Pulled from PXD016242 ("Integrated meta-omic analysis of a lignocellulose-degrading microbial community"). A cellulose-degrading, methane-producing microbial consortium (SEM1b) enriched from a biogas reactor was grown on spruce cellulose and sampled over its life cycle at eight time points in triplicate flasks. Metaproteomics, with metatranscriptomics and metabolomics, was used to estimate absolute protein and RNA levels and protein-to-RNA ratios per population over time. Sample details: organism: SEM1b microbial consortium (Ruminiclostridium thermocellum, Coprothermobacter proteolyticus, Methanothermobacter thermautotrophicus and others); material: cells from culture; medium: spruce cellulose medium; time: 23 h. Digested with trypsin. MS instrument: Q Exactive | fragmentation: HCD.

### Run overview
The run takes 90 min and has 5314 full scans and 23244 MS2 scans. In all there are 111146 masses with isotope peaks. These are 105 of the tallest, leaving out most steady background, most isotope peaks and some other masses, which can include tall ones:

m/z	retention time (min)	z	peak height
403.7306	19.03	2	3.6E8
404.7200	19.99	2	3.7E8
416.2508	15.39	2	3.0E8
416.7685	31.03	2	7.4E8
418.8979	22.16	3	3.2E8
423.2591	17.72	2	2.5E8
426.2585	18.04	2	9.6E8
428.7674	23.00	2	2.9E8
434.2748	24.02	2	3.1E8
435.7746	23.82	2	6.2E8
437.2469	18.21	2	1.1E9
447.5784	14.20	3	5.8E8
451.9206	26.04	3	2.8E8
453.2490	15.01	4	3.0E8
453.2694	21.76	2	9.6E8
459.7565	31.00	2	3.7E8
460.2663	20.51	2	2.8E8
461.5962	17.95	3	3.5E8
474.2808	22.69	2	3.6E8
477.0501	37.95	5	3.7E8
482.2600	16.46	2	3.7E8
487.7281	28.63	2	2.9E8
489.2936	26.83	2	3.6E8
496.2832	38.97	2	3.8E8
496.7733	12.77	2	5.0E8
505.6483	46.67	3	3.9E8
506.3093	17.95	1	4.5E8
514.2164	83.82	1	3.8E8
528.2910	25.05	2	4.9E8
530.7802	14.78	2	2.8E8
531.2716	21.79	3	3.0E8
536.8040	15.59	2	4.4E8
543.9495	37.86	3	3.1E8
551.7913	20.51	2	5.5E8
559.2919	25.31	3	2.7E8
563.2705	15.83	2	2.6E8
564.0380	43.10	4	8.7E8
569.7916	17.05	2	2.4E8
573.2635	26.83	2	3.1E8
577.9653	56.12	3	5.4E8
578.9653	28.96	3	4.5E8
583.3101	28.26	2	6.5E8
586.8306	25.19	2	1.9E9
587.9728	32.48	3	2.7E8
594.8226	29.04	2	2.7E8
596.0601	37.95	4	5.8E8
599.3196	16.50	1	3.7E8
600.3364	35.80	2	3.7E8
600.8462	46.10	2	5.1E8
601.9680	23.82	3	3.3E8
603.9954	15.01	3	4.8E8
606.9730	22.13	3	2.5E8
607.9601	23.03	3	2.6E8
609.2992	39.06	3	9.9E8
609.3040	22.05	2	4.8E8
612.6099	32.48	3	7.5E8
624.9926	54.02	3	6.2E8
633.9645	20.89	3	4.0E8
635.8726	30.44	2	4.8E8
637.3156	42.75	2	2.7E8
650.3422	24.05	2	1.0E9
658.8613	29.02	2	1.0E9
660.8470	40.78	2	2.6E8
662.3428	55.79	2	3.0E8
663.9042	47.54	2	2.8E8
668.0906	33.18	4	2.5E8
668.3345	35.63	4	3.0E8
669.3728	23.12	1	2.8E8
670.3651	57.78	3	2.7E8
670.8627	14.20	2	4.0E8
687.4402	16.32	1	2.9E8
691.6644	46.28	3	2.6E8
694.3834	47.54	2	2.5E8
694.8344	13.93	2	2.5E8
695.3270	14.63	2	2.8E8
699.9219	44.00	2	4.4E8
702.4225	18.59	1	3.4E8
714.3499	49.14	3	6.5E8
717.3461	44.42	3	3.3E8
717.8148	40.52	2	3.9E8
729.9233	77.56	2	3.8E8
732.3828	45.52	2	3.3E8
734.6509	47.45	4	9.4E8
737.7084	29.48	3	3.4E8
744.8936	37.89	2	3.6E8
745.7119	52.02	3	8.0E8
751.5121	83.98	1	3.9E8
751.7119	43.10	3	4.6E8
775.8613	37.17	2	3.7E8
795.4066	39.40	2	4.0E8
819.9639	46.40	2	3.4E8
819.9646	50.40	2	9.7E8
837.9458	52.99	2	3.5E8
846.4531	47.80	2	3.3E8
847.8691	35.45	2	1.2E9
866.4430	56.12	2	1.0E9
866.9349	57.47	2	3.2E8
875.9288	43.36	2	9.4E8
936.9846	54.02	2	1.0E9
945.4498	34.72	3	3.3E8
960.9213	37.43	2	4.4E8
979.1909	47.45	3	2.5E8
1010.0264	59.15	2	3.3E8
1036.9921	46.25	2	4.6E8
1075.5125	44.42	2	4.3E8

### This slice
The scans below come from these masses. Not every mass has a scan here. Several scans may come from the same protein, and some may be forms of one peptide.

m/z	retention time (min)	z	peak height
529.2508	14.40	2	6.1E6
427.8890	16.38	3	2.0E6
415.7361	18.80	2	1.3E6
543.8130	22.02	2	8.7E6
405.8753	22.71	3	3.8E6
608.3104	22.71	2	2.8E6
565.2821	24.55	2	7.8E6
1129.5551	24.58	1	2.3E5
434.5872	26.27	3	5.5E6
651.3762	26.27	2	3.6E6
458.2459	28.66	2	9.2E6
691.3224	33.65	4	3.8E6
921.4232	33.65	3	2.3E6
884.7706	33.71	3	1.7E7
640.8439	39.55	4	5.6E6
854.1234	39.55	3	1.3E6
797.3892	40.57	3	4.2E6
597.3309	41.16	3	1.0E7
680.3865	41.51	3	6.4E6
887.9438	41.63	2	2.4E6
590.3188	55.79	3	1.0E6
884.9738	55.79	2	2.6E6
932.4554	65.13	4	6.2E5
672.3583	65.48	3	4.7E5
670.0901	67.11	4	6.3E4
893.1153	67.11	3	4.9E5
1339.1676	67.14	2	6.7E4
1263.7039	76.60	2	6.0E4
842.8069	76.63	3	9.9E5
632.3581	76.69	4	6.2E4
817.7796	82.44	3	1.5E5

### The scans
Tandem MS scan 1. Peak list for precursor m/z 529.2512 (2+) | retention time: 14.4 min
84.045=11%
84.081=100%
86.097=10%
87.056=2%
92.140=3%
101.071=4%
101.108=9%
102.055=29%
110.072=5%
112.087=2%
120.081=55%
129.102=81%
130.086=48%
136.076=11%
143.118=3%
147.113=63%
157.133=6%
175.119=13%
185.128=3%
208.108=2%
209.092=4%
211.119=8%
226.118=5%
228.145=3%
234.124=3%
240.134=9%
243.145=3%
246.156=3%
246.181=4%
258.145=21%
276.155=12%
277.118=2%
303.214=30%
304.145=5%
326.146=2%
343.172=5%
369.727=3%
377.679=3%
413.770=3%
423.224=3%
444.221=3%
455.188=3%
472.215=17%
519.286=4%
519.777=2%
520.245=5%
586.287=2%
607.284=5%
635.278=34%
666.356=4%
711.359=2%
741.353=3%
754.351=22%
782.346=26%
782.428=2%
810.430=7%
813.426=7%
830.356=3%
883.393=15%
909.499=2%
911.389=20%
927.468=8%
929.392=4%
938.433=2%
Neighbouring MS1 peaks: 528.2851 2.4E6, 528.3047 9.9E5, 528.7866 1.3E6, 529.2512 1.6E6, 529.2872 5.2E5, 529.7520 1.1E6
Ions assigned: 147.113: y1 +K | 276.155: y2 +E | 423.224: y3 +F | 586.287: y4 +Y | 830.356: y6 +DE | 228.145: b2 +AR | 343.172: b3 +D | 472.215: b4 +E | 635.278: b5 +Y | 782.346: b6 +F | 911.389: b7 +E | 129.102: y1-H2O | 130.086: y1-NH3 | 258.145: y2-H2O | 211.119: b2-NH3 | 326.146: b3-NH3 | 455.188: b4-NH3 | 444.221: a4 | 607.284: a5 | 754.351: a6 | 883.393: a7 | 520.245: parent-H2O++ | 277.118: int(FE) | 84.045: immonium E-H2O | 84.081: immonium K-NH3 | 101.108: immonium K | 102.055: immonium E | 112.087: immonium R-NH3 | 120.081: immonium F | 136.076: immonium Y
Best match: ARDEYFEK
Match probability: 0.99

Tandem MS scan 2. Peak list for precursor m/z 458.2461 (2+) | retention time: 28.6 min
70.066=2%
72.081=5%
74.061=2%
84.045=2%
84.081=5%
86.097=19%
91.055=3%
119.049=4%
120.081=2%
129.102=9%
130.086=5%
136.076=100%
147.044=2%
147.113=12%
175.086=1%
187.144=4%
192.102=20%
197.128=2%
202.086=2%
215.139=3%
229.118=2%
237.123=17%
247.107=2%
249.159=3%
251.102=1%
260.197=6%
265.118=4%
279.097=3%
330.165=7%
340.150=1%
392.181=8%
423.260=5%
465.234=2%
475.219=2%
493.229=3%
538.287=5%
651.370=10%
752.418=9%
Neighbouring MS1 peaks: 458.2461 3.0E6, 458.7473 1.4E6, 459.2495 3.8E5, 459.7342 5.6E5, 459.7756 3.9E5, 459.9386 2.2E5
Ions assigned: 147.113: y1 +K | 260.197: y2 +I | 423.260: y3 +Y | 538.287: y4 +D | 651.370: y5 +L | 752.418: y6 +T | 265.118: b2 +YT | 493.229: b4 +LD | 129.102: y1-H2O | 130.086: y1-NH3 | 247.107: b2-H2O | 475.219: b4-H2O | 237.123: a2 | 465.234: a4 | 187.144: int(TL-CO) | 197.128: int(TL-H2O) | 215.139: int(TL) | 229.118: int(LD) | 251.102: int(DY-CO) | 279.097: int(DY) | 330.165: int(TLD) | 392.181: int(LDY) | 74.061: immonium T | 84.081: immonium K-NH3 | 86.097: immonium L/I | 136.076: immonium Y
Best match: YTLDYIK
Match probability: 0.99

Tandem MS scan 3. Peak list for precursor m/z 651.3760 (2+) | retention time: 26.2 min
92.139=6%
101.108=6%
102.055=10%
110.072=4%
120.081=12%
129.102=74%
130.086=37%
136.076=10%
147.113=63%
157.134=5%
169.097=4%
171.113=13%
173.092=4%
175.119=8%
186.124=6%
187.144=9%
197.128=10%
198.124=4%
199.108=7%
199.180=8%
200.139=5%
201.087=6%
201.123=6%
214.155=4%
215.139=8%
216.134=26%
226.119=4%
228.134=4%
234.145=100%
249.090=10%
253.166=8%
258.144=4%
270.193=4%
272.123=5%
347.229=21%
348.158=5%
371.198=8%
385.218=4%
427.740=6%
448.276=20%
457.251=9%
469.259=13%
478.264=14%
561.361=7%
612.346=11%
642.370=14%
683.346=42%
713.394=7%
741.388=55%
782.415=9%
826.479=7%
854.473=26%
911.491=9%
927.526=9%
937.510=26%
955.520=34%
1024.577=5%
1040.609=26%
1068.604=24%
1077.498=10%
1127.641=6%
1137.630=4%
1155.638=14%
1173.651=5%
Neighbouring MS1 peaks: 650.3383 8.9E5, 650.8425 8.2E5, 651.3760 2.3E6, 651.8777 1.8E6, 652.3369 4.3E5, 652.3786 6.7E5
Ions assigned: 147.113: y1 +K | 234.145: y2 +S | 347.229: y3 +L | 448.276: y4 +T | 561.361: y5 +I | 270.193: b2 +LR | 385.218: b3 +D | 612.346: b5 +NL | 741.388: b6 +E | 371.198: b6++ | 854.473: b7 +I | 427.740: b7++ | 955.520: b8 +T | 478.264: b8++ | 1068.604: b9 +L | 1155.638: b10 +S | 129.102: y1-H2O | 130.086: y1-NH3 | 216.134: y2-H2O | 253.166: b2-NH3 | 937.510: b8-H2O | 469.259: b8-H2O++ | 1137.630: b10-H2O | 713.394: a6 | 826.479: a7 | 927.526: a8 | 1040.609: a9 | 1127.641: a10 | 642.370: parent-H2O++ | 187.144: int(IT-CO) | 197.128: int(IT-H2O) | 200.139: int(NL-CO) | 201.123: int(LS) | 215.139: int(IT) | 228.134: int(NL) | 101.108: immonium K | 102.055: immonium E
Best match: LRDNLEITLSK
Match probability: 0.99

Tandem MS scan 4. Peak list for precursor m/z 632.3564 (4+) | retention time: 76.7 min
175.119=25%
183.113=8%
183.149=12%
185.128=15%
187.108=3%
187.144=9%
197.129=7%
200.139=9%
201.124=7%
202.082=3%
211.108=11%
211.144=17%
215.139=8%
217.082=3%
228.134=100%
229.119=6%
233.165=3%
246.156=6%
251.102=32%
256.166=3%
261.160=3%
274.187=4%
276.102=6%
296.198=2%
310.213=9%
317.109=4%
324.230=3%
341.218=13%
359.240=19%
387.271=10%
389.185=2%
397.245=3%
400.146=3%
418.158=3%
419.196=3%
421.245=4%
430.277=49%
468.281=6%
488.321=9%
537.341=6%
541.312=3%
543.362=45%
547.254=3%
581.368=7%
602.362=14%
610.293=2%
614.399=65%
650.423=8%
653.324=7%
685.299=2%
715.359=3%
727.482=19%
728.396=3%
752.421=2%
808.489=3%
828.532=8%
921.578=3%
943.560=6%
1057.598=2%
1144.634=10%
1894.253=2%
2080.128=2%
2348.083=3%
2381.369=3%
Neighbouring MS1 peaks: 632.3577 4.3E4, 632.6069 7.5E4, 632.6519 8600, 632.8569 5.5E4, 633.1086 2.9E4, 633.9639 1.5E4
Ions assigned: 175.119: y1 +R | 246.156: y2 +A | 359.240: y3 +L | 430.277: y4 +A | 543.362: y5 +I | 614.399: y6 +A | 727.482: y7 +L | 828.532: y8 +T | 943.560: y9 +D | 1057.598: y10 +N | 1144.634: y11 +S | 228.134: b2 +LN | 341.218: b3 +I | 650.423: b6 +PIV | 808.489: b8 +SA | 921.578: b9 +I | 211.108: b2-NH3 | 421.245: b4-NH3 | 200.139: a2 | 183.149: int(IP-CO) | 185.128: int(AI) | 187.108: int(VS) | 187.144: int(TL-CO) | 197.129: int(TL-H2O) | 202.082: int(SN) | 211.144: int(IP) | 215.139: int(TL) | 217.082: int(DT) | 256.166: int(AIA) | 276.102: int(M[Oxidation]Q) | 310.213: int(PIV) | 317.109: int(SND) | 324.230: int(IPI) | 389.185: int(IM[Oxidation]Q) | 397.245: int(PIVS) | 418.158: int(SNDT) | 419.196: int(SAIM[Oxidation]) | 468.281: int(PIVSA) | 581.368: int(PIVSAI)
Best match: LNIPIVSAIM[Oxidation]QSVSNDTLAIALAR
Match probability: 0.98

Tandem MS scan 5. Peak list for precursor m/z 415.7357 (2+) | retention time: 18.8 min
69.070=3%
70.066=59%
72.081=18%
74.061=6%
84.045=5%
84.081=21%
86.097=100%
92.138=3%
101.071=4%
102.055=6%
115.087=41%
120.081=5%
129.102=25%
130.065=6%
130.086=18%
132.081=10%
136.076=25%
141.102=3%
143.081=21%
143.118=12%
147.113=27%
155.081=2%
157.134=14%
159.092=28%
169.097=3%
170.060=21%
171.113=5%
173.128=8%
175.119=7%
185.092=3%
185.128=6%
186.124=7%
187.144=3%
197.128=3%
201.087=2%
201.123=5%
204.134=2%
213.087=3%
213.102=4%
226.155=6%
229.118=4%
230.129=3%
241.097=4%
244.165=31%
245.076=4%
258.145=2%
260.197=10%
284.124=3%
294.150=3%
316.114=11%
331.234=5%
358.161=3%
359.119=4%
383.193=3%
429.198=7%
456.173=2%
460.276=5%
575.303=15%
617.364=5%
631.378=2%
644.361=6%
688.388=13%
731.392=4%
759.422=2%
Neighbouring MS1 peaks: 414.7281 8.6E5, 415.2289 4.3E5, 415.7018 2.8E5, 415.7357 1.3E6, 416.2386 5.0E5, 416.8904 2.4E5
Ions assigned: 147.113: y1 +K | 260.197: y2 +L | 331.234: y3 +A | 460.276: y4 +E | 575.303: y5 +D | 688.388: y6 +I | 759.422: y7 +A | 143.081: b2 +AA | 129.102: y1-H2O | 130.086: y1-NH3 | 115.087: a2 | 316.114: int(DEA) | 358.161: int(IDE) | 429.198: int(AIDE) | 84.045: immonium E-H2O | 84.081: immonium K-NH3 | 86.097: immonium L/I | 102.055: immonium E
Best match: AAIDEALK
Match probability: 0.99

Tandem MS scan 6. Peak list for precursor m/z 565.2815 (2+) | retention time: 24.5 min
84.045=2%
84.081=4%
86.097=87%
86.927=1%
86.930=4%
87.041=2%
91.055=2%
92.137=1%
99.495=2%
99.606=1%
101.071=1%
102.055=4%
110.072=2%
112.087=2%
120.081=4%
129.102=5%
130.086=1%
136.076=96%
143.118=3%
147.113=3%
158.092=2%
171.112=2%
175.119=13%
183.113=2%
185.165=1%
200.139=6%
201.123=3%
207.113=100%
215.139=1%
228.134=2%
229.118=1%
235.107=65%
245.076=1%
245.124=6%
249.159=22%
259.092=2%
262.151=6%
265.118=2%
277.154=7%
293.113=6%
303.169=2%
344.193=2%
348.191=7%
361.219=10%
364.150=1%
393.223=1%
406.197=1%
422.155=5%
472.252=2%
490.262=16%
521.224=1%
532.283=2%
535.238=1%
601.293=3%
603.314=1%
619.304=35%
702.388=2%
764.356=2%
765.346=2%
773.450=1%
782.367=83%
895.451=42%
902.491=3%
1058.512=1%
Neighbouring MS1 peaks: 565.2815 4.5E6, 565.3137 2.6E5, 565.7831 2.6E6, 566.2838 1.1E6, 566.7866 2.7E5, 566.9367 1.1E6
Ions assigned: 175.119: y1 +R | 262.151: y2 +S | 361.219: y3 +V | 490.262: y4 +E | 619.304: y5 +E | 782.367: y6 +Y | 895.451: y7 +I | 1058.512: y8 +Y | 235.107: b2 +AY | 348.191: b3 +I | 158.092: y1-NH3 | 245.124: y2-NH3 | 344.193: y3-NH3 | 472.252: y4-H2O | 601.293: y5-H2O | 764.356: y6-H2O | 765.346: y6-NH3 | 207.113: a2 | 201.123: int(EV-CO) | 229.118: int(EV) | 249.159: int(YI-CO) | 259.092: int(EE) | 265.118: int(YE-CO) | 277.154: int(YI) | 293.113: int(YE) | 406.197: int(IYE) | 422.155: int(YEE) | 521.224: int(YEEV) | 535.238: int(IYEE) | 84.045: immonium E-H2O | 86.097: immonium L/I | 102.055: immonium E | 112.087: immonium R-NH3 | 136.076: immonium Y
Best match: AYIYEEVSR
Match probability: 0.99

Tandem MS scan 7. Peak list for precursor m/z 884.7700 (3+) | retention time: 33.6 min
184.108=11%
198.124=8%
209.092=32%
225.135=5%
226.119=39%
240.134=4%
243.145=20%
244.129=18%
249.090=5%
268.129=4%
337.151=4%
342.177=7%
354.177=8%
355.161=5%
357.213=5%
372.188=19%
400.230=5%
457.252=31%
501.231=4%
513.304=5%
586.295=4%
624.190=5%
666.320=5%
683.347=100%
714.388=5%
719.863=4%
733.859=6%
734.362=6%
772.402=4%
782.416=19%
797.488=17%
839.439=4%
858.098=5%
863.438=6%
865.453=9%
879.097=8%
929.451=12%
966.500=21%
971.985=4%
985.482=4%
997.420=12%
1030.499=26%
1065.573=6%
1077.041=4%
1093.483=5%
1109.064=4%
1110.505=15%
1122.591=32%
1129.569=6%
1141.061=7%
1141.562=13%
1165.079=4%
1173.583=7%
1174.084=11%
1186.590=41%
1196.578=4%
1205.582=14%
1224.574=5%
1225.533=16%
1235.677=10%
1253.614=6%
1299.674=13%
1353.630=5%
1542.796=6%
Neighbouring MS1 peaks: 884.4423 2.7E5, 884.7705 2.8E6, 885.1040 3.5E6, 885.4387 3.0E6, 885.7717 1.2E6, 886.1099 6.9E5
Ions assigned: none
Best match: no reliable match

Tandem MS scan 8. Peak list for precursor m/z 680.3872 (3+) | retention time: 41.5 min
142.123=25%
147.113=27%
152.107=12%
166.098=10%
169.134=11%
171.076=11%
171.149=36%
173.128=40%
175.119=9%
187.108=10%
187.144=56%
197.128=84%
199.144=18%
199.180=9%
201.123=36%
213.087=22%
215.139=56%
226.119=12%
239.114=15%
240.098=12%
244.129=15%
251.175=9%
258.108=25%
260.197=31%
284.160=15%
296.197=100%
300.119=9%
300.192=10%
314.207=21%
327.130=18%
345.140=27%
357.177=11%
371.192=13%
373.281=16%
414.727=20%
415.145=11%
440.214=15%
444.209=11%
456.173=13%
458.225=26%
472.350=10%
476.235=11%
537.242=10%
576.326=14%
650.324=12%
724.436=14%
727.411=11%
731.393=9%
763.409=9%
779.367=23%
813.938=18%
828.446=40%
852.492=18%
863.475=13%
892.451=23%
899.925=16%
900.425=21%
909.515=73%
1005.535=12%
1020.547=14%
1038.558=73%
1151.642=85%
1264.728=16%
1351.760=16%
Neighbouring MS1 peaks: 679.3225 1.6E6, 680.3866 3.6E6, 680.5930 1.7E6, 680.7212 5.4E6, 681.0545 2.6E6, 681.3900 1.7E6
Ions assigned: 147.113: y1 +K | 260.197: y2 +L | 373.281: y3 +I | 187.144: y3++ | 472.350: y4 +V | 724.436: y6 +HD | 852.492: y8 +GA | 909.515: y9 +G | 1038.558: y10 +E | 1151.642: y11 +I | 576.326: y11++ | 1264.728: y12 +I | 1351.760: y13 +S | 813.938: y16++ +SST | 863.475: y17++ +V | 215.139: b2 +LT | 314.207: b3 +V | 1020.547: y10-H2O | 197.128: b2-H2O | 296.197: b3-H2O | 171.149: int(VV-CO) | 173.128: int(TV-CO) | 187.108: int(VS) | 199.144: int(VV) | 201.123: int(TV) | 300.192: int(TVV) | 357.177: int(IEGG)
Best match: LTVVSSTSIIEGGAHDVILK
Match probability: 0.99

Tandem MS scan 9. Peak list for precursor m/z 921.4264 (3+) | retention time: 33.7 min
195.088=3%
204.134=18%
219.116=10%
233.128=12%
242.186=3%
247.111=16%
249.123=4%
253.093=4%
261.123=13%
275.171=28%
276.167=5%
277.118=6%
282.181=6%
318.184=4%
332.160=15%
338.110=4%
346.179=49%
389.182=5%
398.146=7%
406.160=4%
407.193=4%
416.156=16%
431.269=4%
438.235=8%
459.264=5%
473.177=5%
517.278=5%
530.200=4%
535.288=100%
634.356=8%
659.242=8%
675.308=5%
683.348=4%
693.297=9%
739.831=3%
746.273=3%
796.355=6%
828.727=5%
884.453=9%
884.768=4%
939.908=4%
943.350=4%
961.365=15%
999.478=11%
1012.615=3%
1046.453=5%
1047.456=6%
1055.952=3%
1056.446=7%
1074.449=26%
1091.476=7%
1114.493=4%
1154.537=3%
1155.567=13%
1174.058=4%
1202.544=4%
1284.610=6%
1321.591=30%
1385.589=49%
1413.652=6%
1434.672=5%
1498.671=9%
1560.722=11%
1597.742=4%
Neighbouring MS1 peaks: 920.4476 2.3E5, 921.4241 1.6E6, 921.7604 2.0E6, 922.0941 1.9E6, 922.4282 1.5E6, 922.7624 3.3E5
Ions assigned: 204.134: y2 +GK | 275.171: y3 +A | 438.235: y4 +Y | 535.288: y5 +P | 634.356: y6 +V | 884.453: y8 +SY | 999.478: y9 +D | 1155.567: y11 +GV | 1284.610: y12 +E | 1413.652: y13 +E | 1560.722: y14 +F | 1174.058: y22++ | 828.727: y23+++ +H | 416.156: b3 +YDH | 473.177: b4 +G | 530.200: b5 +G | 659.242: b6 +E | 746.273: b7 +S | 961.365: b9 +TN | 1074.449: b10 +L | 1202.544: b11 +K | 675.308: b12++ +F | 739.831: b13++ +E | 939.908: b17++ | 1114.493: b20++ +SYV | 398.146: b3-H2O | 943.350: b9-H2O | 1056.446: b10-H2O | 1055.952: b19-H2O++ | 1046.453: a10 | 195.088: int(HG) | 233.128: int(PY-CO) | 242.186: int(LK) | 249.123: int(FE-CO) | 253.093: int(DH) | 261.123: int(PY) | 277.118: int(FE) | 332.160: int(PYA) | 389.182: int(PYAG) | 406.160: int(FEE) | 1047.456: a10 iso1
Best match: YDHGGESTNLKFEEGVDSYVPYAGK
Match probability: 0.99

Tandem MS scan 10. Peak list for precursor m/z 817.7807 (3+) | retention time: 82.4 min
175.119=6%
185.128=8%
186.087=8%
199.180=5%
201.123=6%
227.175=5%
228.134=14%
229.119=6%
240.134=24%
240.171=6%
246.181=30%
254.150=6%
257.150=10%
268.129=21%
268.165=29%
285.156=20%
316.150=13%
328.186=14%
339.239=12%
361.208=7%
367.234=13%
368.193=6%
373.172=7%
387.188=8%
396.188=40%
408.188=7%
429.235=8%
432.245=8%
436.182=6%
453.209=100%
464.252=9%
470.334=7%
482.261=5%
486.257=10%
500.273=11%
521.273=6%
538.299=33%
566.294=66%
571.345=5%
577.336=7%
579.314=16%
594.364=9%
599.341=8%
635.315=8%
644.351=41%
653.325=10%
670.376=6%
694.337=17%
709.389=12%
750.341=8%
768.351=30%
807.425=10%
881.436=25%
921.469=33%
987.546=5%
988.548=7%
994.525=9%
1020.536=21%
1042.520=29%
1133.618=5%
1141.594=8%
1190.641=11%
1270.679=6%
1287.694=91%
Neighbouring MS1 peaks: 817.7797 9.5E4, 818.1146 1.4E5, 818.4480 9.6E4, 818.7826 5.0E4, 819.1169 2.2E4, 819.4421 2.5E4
Ions assigned: 246.181: y2 +VK | 361.208: y3 +D | 432.245: y4 +A | 579.314: y5 +F | 694.337: y6 +D | 807.425: y7 +L | 921.469: y8 +N | 1020.536: y9 +V | 1133.618: y10 +L | 1190.641: y11 +G | 1287.694: y12 +P | 644.351: y12++ | 268.129: b3 +[Gln->pyro-Glu]-QGV | 396.188: b4 +Q | 453.209: b5 +G | 566.294: b6 +I | 653.325: b7 +S | 768.351: b8 +D | 881.436: b9 +L | 994.525: b10 +I | 1270.679: y12-NH3 | 436.182: b5-NH3 | 635.315: b7-H2O | 750.341: b8-H2O | 240.134: a3 | 368.193: a4 | 538.299: a6 | 185.128: int(IA) | 186.087: int(QG) | 199.180: int(LI-CO) | 201.123: int(IS) | 227.175: int(LI) | 228.134: int(VQ) | 229.119: int(DL) | 254.150: int(VPG) | 268.165: int(AVP) | 285.156: int(GVQ) | 316.150: int(ISD) | 367.234: int(VPGL) | 373.172: int(GISD) | 429.235: int(ISDL) | 594.364: int(PGLVNL)
Best match: [Gln->pyro-Glu]-QGVQGISDLIAVPGLVNLDFADVK
Match probability: 0.99

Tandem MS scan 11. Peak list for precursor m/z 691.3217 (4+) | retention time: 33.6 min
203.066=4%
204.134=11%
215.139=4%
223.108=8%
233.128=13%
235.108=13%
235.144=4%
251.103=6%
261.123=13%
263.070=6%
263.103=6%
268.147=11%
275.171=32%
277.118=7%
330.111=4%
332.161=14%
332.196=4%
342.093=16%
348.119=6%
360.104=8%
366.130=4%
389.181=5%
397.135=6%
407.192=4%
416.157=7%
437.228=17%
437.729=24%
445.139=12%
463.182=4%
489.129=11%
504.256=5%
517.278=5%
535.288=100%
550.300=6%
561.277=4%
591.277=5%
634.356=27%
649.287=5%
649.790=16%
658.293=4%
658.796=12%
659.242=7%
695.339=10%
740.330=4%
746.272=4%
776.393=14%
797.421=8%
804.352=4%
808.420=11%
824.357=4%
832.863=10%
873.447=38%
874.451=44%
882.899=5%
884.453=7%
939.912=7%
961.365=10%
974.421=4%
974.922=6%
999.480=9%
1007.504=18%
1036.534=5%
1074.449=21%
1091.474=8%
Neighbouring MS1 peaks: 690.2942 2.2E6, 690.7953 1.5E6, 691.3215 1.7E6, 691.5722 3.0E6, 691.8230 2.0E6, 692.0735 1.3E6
The same neutral mass as scan 9, at another charge and at about the same time. The peaks in common include that scan's b10, b17++, y2, y3, y5, y6, y8 and y9.
Ions assigned: 204.134: y2 +GK | 275.171: y3 +A | 535.288: y5 +PY | 268.147: y5++ | 634.356: y6 +V | 797.421: y7 +Y | 884.453: y8 +S | 999.480: y9 +D | 416.157: b3 +YDH | 659.242: b6 +GGE | 746.272: b7 +S | 961.365: b9 +TN | 1074.449: b10 +L | 804.352: b14++ | 832.863: b15++ +G | 939.912: b17++ +VD | 824.357: b15-NH3++ | 974.421: b18-H2O++ | 974.922: b18-NH3++ | 251.103: a2 | 203.066: int(DS) | 233.128: int(PY-CO) | 235.108: int(YA) | 261.123: int(PY) | 277.118: int(FE) | 332.161: int(PYA) | 348.119: int(DSY-H2O) | 366.130: int(DSY) | 389.181: int(PYAG) | 463.182: int(FEEG)
Best match: YDHGGESTNLKFEEGVDSYVPYAGK
Match probability: 0.99
Probable co-eluting peptide: EDDM[Oxidation]PPELFDR (2+), giving 360.104: b3 | 550.300: y4 | 776.393: y6 | 873.447: y7

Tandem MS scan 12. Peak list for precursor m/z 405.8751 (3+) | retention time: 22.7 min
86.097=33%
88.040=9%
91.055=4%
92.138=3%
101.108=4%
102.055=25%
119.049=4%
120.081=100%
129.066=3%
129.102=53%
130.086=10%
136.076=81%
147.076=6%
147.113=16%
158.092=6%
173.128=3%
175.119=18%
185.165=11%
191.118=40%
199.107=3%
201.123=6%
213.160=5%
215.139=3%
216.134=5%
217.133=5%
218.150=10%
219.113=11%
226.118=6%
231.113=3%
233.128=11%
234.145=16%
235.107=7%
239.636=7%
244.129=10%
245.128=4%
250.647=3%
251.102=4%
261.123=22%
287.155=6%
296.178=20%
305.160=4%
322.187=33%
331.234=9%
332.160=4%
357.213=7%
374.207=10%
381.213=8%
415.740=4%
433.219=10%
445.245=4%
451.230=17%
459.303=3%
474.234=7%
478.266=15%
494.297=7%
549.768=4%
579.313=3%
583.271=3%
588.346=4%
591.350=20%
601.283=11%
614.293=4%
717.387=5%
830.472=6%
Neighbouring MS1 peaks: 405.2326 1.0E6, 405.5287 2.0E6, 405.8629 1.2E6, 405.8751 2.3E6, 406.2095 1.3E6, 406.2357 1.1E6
Ions assigned: 147.113: y1 +K | 234.145: y2 +S | 381.213: y3 +F | 478.266: y4 +P | 239.636: y4++ | 579.313: y5 +T | 129.102: y1-H2O | 130.086: y1-NH3 | 216.134: y2-H2O | 549.768: y9-H2O++ | 332.160: int(PFS) | 88.040: immonium D | 101.108: immonium K | 120.081: immonium F
Best match: VKDFM[Oxidation]TPFSK
Match probability: 0.99

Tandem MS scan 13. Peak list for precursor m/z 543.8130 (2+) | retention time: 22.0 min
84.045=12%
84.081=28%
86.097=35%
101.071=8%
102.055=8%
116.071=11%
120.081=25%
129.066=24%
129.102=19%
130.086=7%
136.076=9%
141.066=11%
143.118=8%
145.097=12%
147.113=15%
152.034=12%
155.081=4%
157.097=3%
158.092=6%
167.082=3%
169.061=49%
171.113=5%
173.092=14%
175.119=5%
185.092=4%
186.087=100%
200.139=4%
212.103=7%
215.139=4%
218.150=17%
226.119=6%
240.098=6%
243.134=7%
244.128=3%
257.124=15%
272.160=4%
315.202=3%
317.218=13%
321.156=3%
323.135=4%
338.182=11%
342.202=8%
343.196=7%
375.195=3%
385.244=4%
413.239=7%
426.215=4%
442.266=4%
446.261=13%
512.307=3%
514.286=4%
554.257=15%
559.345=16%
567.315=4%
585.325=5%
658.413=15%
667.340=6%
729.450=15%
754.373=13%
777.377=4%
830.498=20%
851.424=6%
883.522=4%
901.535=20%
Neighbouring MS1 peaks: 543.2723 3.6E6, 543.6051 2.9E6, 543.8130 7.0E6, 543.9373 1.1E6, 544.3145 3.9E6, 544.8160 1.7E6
Ions assigned: 147.113: y1 +K | 218.150: y2 +A | 317.218: y3 +V | 446.261: y4 +E | 559.345: y5 +I | 658.413: y6 +V | 729.450: y7 +A | 830.498: y8 +T | 901.535: y9 +A | 186.087: b2 +GQ | 257.124: b3 +A | 129.102: y1-H2O | 130.086: y1-NH3 | 200.139: y2-H2O | 883.522: y9-H2O | 442.266: y9-H2O++ | 169.061: b2-NH3 | 240.098: b3-NH3 | 158.092: a2 | 143.118: int(AV-CO) | 145.097: int(AT-CO) | 155.081: int(AT-H2O) | 171.113: int(AV) | 173.092: int(AT) | 215.139: int(IE-CO) | 226.119: int(ATA-H2O) | 243.134: int(IE) | 244.128: int(ATA) | 272.160: int(TAV) | 342.202: int(VIE) | 343.196: int(ATAV) | 385.244: int(TAVI) | 413.239: int(AVIE) | 84.045: immonium E-H2O | 84.081: immonium K-NH3 | 86.097: immonium L/I | 101.071: immonium Q | 102.055: immonium E
Best match: GQATAVIEVAK
Match probability: 0.99

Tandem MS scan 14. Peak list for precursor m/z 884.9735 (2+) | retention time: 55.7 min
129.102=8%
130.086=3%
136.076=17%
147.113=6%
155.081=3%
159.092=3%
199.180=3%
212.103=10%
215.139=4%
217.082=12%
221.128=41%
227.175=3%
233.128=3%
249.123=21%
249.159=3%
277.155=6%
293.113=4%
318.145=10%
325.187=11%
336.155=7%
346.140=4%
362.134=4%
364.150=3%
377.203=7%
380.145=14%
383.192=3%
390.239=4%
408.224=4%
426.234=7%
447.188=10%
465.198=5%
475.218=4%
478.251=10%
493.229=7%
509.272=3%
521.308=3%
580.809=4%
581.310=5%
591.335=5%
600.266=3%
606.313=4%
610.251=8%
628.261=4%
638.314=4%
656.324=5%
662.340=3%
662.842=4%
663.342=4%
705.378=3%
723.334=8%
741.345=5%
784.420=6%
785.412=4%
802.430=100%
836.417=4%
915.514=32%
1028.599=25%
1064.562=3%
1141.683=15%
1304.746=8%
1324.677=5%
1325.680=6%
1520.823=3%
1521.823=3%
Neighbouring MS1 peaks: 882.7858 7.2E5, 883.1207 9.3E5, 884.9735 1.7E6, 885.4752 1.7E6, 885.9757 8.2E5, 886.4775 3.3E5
Ions assigned: 147.113: y1 +K | 377.203: y3 +TE | 478.251: y4 +T | 591.335: y5 +L | 705.378: y6 +N | 802.430: y7 +P | 915.514: y8 +I | 1028.599: y9 +L | 1141.683: y10 +L | 1304.746: y11 +Y | 1520.823: y13 +SE | 249.123: b2 +TF | 336.155: b3 +S | 465.198: b4 +E | 628.261: b5 +Y | 741.345: b6 +L | 1064.562: b9 +LIP | 129.102: y1-H2O | 130.086: y1-NH3 | 784.420: y7-H2O | 318.145: b3-H2O | 447.188: b4-H2O | 610.251: b5-H2O | 723.334: b6-H2O | 836.417: b7-H2O | 221.128: a2 | 600.266: a5 | 199.180: int(LL-CO) | 212.103: int(PN) | 215.139: int(LT) | 217.082: int(SE) | 227.175: int(LL) | 249.159: int(YL-CO) | 277.155: int(YL) | 293.113: int(EY) | 325.187: int(IPN) | 346.140: int(FSE-H2O) | 362.134: int(SEY-H2O) | 364.150: int(FSE) | 380.145: int(SEY) | 390.239: int(YLL) | 426.234: int(PNLT) | 493.229: int(SEYL) | 656.324: int(PNLTTE) | 136.076: immonium Y | 1521.823: y13 iso1
Best match: TFSEYLLIPNLTTEK
Match probability: 0.99

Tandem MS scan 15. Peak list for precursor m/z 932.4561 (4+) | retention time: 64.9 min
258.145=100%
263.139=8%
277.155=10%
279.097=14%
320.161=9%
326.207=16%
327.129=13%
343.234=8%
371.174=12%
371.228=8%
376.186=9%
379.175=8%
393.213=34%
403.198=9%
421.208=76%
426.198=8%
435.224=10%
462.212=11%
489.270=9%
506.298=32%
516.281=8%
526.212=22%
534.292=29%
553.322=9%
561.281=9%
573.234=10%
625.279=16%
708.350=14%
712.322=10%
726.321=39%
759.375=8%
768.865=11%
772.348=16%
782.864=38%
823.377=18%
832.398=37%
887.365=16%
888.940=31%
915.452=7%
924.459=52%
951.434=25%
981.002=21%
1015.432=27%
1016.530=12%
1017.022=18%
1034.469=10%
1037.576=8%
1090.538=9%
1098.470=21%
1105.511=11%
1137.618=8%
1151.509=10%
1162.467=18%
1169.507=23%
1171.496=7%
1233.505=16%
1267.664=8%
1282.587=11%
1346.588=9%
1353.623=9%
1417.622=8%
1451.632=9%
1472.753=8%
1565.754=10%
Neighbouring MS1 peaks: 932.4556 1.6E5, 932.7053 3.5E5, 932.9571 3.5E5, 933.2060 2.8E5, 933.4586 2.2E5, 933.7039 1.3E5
Ions assigned: 526.212: y4 | 625.279: y5 +V | 772.348: y6 +F | 1015.432: y9 +GAD | 1162.467: y10 +M[Oxidation] | 1233.505: y11 +A | 1346.588: y12 +L | 1417.622: y13 +A | 258.145: b3 +TGV | 421.208: b4 +Y | 534.292: b5 +I | 1098.470: y10-CH4SO | 1169.507: y11-CH4SO | 1282.587: y12-CH4SO | 1353.623: y13-CH4SO | 403.198: b4-H2O | 516.281: b5-H2O | 393.213: a4 | 506.298: a5 | 320.161: int(GVY) | 371.174: int(PIC[Carbamidomethyl]) | 573.234: int(PIC[Carbamidomethyl]SD)
Best match: TGVYIPIC[Carbamidomethyl]SDGGIVHDYHIVLALAM[Oxidation]GADFVMM[Dioxidation]GR
Match probability: 0.20
Lower-ranked matches: TGVYIPIC[Carbamidomethyl]SDGGIVHDYHIVLALAM[Oxidation]GADFVM[Dioxidation]MGR, 0.15
Same sequence; the site is what is uncertain.

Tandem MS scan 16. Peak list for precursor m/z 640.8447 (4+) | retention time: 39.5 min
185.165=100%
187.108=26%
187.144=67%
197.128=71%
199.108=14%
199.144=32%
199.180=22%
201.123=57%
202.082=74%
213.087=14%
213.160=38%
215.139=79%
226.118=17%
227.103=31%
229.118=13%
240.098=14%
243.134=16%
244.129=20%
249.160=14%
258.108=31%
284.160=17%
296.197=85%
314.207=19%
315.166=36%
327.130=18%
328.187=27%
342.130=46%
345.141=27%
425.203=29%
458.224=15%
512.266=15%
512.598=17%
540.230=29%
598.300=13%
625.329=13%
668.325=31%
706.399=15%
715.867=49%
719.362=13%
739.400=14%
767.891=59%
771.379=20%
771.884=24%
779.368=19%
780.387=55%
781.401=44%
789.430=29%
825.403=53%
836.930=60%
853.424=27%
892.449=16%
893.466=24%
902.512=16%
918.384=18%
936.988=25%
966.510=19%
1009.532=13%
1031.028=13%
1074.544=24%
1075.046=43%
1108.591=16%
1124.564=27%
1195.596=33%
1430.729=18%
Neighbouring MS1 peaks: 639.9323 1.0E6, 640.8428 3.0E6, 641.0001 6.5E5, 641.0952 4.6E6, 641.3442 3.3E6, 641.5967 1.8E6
Compared with scan 8, this peptide measures about 521.21 Da heavier. The peaks in common include scan 8's b2 and b3. Moved by the same mass, divided by the ion's charge: that scan's y1 to 668.325 (y5 here), y2 to 781.401 (y6 here), y9 to 1430.729 (y13 here), y11++ to 836.930 (y15++ here), y16++ to 1074.544 (y20++ here).
Ions assigned: 425.203: y3 +KDY | 540.230: y4 +D | 668.325: y5 +K | 781.401: y6 +L | 1108.591: y9 +DVI | 1430.729: y13 | 715.867: y13++ | 780.387: y14++ +E | 836.930: y15++ +I | 893.466: y16++ +I | 936.988: y17++ +S | 1031.028: y19++ +ST | 1074.544: y20++ +S | 215.139: b2 +LT | 314.207: b3 +V | 771.379: y14-H2O++ | 197.128: b2-H2O | 296.197: b3-H2O | 187.144: a2 | 328.187: int(DVI) | 771.884: y14-H2O++ iso1 | 1075.046: y20++ iso1
Best match: LTVVSSTSIIEGGAHDVILKDKDY
Match probability: 0.99

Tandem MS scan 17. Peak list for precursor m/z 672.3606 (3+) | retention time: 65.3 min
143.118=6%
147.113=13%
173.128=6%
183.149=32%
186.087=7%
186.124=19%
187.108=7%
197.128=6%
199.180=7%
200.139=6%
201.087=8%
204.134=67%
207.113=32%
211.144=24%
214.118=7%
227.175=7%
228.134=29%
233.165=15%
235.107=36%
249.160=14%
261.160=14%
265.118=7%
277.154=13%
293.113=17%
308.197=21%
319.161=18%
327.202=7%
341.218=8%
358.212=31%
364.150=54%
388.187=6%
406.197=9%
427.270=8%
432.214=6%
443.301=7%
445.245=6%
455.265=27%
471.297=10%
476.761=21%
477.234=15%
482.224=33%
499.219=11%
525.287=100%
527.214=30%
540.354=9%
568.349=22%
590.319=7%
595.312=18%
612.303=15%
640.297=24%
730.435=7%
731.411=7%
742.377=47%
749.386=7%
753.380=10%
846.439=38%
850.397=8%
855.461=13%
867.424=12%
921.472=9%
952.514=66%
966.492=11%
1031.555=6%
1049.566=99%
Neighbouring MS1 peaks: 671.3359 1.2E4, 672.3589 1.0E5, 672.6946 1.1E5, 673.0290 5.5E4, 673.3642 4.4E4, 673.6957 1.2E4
Ions assigned: none
Best match: none found

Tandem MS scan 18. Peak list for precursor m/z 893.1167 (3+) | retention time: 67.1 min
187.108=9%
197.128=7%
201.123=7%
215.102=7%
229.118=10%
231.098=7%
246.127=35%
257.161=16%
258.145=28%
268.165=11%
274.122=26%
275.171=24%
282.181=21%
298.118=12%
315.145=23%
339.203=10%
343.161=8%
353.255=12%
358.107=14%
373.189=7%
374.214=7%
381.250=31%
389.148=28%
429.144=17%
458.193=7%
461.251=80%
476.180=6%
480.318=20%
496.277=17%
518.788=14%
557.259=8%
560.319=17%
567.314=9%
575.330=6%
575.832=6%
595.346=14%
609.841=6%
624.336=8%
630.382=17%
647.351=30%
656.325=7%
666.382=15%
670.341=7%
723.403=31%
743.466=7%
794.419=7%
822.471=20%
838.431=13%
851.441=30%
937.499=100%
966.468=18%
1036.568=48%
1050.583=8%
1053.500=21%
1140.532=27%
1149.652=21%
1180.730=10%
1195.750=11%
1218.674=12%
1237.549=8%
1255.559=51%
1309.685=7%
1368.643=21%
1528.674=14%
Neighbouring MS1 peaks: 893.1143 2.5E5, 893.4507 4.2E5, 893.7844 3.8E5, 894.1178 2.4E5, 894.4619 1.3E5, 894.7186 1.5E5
Ions assigned: 275.171: y2 +QK | 461.251: y3 +W | 560.319: y4 +V | 647.351: y5 +S | 794.419: y6 +F | 851.441: y7 +G | 966.468: y8 +D | 1053.500: y9 +S | 1140.532: y10 +S | 1255.559: y11 +D | 1368.643: y12 +I | 1528.674: y13 +C[Carbamidomethyl] | 197.128: b2 +VP | 268.165: b3 +A | 381.250: b4 +L | 480.318: b5 +V | 595.346: b6 +D | 666.382: b7 +A | 723.403: b8 +G | 822.471: b9 +V | 937.499: b10 +D | 1036.568: b11 +V | 1149.652: b12 +L | 1309.685: b13 +C[Carbamidomethyl] | 257.161: y2-H2O | 258.145: y2-NH3 | 1237.549: y11-H2O | 353.255: a4 | 187.108: int(SV) | 201.123: int(ID-CO) | 215.102: int(VD) | 229.118: int(ID) | 246.127: int(LC[Carbamidomethyl]-CO) | 274.122: int(LC[Carbamidomethyl]) | 282.181: int(PAL) | 315.145: int(WQ) | 343.161: int(VDAG) | 373.189: int(VLC[Carbamidomethyl]) | 389.148: int(C[Carbamidomethyl]ID) | 476.180: int(C[Carbamidomethyl]IDS) | 496.277: int(PALVD) | 567.314: int(PALVDA)
Best match: VPALVDAGVDVLC[Carbamidomethyl]IDSSDGFSVWQK
Match probability: 0.98

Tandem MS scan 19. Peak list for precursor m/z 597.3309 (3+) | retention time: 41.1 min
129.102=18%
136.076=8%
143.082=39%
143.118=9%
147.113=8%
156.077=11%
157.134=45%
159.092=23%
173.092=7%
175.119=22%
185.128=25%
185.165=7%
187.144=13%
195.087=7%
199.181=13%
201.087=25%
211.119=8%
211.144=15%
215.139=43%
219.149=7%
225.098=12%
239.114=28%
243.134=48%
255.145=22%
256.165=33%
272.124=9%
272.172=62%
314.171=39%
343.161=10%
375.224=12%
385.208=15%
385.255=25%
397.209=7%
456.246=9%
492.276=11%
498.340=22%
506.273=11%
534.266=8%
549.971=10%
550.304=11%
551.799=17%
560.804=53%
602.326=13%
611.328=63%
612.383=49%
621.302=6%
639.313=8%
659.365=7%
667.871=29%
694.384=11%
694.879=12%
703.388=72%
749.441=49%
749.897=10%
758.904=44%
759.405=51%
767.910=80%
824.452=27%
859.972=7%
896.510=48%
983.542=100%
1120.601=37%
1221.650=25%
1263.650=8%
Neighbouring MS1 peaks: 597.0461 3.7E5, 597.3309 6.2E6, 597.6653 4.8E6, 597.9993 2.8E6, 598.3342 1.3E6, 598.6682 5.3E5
Ions assigned: none
Best match: not identified

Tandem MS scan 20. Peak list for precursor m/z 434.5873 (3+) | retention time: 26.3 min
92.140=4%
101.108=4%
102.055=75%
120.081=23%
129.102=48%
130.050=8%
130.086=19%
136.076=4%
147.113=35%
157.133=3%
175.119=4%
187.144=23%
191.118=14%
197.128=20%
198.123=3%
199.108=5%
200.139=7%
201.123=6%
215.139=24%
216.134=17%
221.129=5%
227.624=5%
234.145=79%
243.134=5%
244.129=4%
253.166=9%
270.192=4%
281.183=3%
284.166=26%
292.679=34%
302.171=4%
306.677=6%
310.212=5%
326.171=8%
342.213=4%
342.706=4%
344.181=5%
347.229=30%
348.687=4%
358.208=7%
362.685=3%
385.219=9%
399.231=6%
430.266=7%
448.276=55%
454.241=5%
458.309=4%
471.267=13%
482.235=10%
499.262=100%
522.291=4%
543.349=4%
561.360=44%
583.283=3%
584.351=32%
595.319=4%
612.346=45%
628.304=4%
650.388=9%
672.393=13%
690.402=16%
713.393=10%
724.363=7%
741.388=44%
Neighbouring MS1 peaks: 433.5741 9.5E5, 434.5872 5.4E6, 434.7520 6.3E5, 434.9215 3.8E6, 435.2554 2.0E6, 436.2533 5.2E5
The same neutral mass as scan 3, at another charge and at about the same time. The peaks in common include scan 3's b3, b5, b6, y1, y2, y3, y4 and y5.
Ions assigned: 147.113: y1 +K | 234.145: y2 +S | 347.229: y3 +L | 448.276: y4 +T | 561.360: y5 +I | 281.183: y5++ | 690.402: y6 +E | 270.192: b2 +LR | 385.219: b3 +D | 499.262: b4 +N | 612.346: b5 +L | 306.677: b5++ | 741.388: b6 +E | 129.102: y1-H2O | 130.086: y1-NH3 | 216.134: y2-H2O | 430.266: y4-H2O | 543.349: y5-H2O | 672.393: y6-H2O | 253.166: b2-NH3 | 482.235: b4-NH3 | 595.319: b5-NH3 | 724.363: b6-NH3 | 362.685: b6-NH3++ | 471.267: a4 | 584.351: a5 | 713.393: a6 | 187.144: int(IT-CO) | 197.128: int(IT-H2O) | 201.123: int(LS) | 215.139: int(IT) | 243.134: int(LE) | 302.171: int(TLS) | 326.171: int(EIT-H2O) | 344.181: int(EIT) | 101.108: immonium K | 102.055: immonium E
Best match: LRDNLEITLSK
Match probability: 0.99

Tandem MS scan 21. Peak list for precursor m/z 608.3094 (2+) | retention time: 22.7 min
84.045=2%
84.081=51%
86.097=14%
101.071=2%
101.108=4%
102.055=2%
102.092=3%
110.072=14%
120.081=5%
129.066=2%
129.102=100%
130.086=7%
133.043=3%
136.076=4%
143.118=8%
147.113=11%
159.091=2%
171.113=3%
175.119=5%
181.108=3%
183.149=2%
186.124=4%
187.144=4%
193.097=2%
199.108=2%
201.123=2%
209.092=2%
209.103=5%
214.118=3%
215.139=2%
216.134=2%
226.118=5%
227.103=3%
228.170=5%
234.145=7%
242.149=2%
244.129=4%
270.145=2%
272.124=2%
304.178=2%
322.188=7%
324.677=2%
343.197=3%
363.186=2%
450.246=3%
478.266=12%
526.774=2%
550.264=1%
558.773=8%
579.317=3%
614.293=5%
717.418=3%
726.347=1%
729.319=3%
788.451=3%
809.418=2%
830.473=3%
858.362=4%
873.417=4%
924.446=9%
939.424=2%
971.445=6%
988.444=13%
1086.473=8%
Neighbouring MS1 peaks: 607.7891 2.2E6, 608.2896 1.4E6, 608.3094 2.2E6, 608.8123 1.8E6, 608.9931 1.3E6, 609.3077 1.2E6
Same neutral mass as scan 12, at another charge and at about the same time. Shared peaks include scan 12's y1, y2, y4 and y5.
Ions assigned: 147.113: y1 +K | 234.145: y2 +S | 478.266: y4 +PF | 579.317: y5 +T | 726.347: y6 +M[Oxidation] | 873.417: y7 +F | 988.444: y8 +D | 558.773: y9++ +K | 228.170: b2 +VK | 343.197: b3 +D | 129.102: y1-H2O | 130.086: y1-NH3 | 216.134: y2-H2O | 809.418: y7-CH4SO | 924.446: y8-CH4SO | 526.774: y9-CH4SO++ | 550.264: y9-NH3++ | 84.081: immonium K-NH3 | 101.108: immonium K | 120.081: immonium F
Best match: VKDFM[Oxidation]TPFSK
Match probability: 0.99

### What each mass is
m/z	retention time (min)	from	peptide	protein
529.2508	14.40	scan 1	ARDEYFEK	IMP dehydrogenase (A3DD87)
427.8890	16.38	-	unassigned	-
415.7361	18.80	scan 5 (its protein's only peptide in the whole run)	AAIDEALK	trpB (rests on one peptide)
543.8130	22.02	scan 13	GQATAVIEVAK	IMP dehydrogenase (A3DD87)
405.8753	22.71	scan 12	VKDFM[Oxidation]TPFSK	IMP dehydrogenase (A3DD87)
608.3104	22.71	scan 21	VKDFM[Oxidation]TPFSK	IMP dehydrogenase (A3DD87)
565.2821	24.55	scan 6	AYIYEEVSR	IMP dehydrogenase (A3DD87)
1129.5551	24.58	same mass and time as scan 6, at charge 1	AYIYEEVSR	IMP dehydrogenase (A3DD87)
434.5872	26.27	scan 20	LRDNLEITLSK	IMP dehydrogenase (A3DD87)
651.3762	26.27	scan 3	LRDNLEITLSK	IMP dehydrogenase (A3DD87)
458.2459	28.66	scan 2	YTLDYIK	IMP dehydrogenase (A3DD87)
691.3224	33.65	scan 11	YDHGGESTNLKFEEGVDSYVPYAGK	IMP dehydrogenase (A3DD87)
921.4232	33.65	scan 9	YDHGGESTNLKFEEGVDSYVPYAGK	IMP dehydrogenase (A3DD87)
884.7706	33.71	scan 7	unassigned	-
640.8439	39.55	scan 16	LTVVSSTSIIEGGAHDVILKDKDY	IMP dehydrogenase (A3DD87)
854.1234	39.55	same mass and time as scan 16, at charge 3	LTVVSSTSIIEGGAHDVILKDKDY	IMP dehydrogenase (A3DD87)
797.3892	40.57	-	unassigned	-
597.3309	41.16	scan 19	unassigned	-
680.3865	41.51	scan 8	LTVVSSTSIIEGGAHDVILK	IMP dehydrogenase (A3DD87)
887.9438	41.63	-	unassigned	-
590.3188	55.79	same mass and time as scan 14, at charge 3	TFSEYLLIPNLTTEK	IMP dehydrogenase (A3DD87)
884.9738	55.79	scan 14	TFSEYLLIPNLTTEK	IMP dehydrogenase (A3DD87)
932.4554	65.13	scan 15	TGVYIPIC[Carbamidomethyl]SDGGIVHDYHIVLALAM[Oxidation]GADFVMM[Dioxidation]GR (only a guess)	IMP dehydrogenase (A3DD87), if the peptide is right
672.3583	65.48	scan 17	unassigned	-
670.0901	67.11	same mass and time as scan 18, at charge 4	VPALVDAGVDVLC[Carbamidomethyl]IDSSDGFSVWQK	IMP dehydrogenase (A3DD87)
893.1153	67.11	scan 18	VPALVDAGVDVLC[Carbamidomethyl]IDSSDGFSVWQK	IMP dehydrogenase (A3DD87)
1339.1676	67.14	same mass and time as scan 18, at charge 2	VPALVDAGVDVLC[Carbamidomethyl]IDSSDGFSVWQK	IMP dehydrogenase (A3DD87)
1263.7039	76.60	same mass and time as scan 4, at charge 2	LNIPIVSAIM[Oxidation]QSVSNDTLAIALAR	IMP dehydrogenase (A3DD87)
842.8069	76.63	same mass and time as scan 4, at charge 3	LNIPIVSAIM[Oxidation]QSVSNDTLAIALAR	IMP dehydrogenase (A3DD87)
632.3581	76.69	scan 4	LNIPIVSAIM[Oxidation]QSVSNDTLAIALAR	IMP dehydrogenase (A3DD87)
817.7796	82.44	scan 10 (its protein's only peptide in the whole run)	[Gln->pyro-Glu]-QGVQGISDLIAVPGLVNLDFADVK	ftsZ (rests on one peptide)

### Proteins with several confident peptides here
- Scans 1, 2, 3, 4, 6, 8, 9, 11, 12, 13, 14, 16, 18, 20 and 21: 12 peptides of IMP dehydrogenase (Cthe_0681, A3DD87, Acetivibrio thermocellus). These scans cover residues 2-25, 50-73, 163-172, 247-278, 328-346, 417-452 and 474-497 of its 497 residues. Scan 15 may belong here too.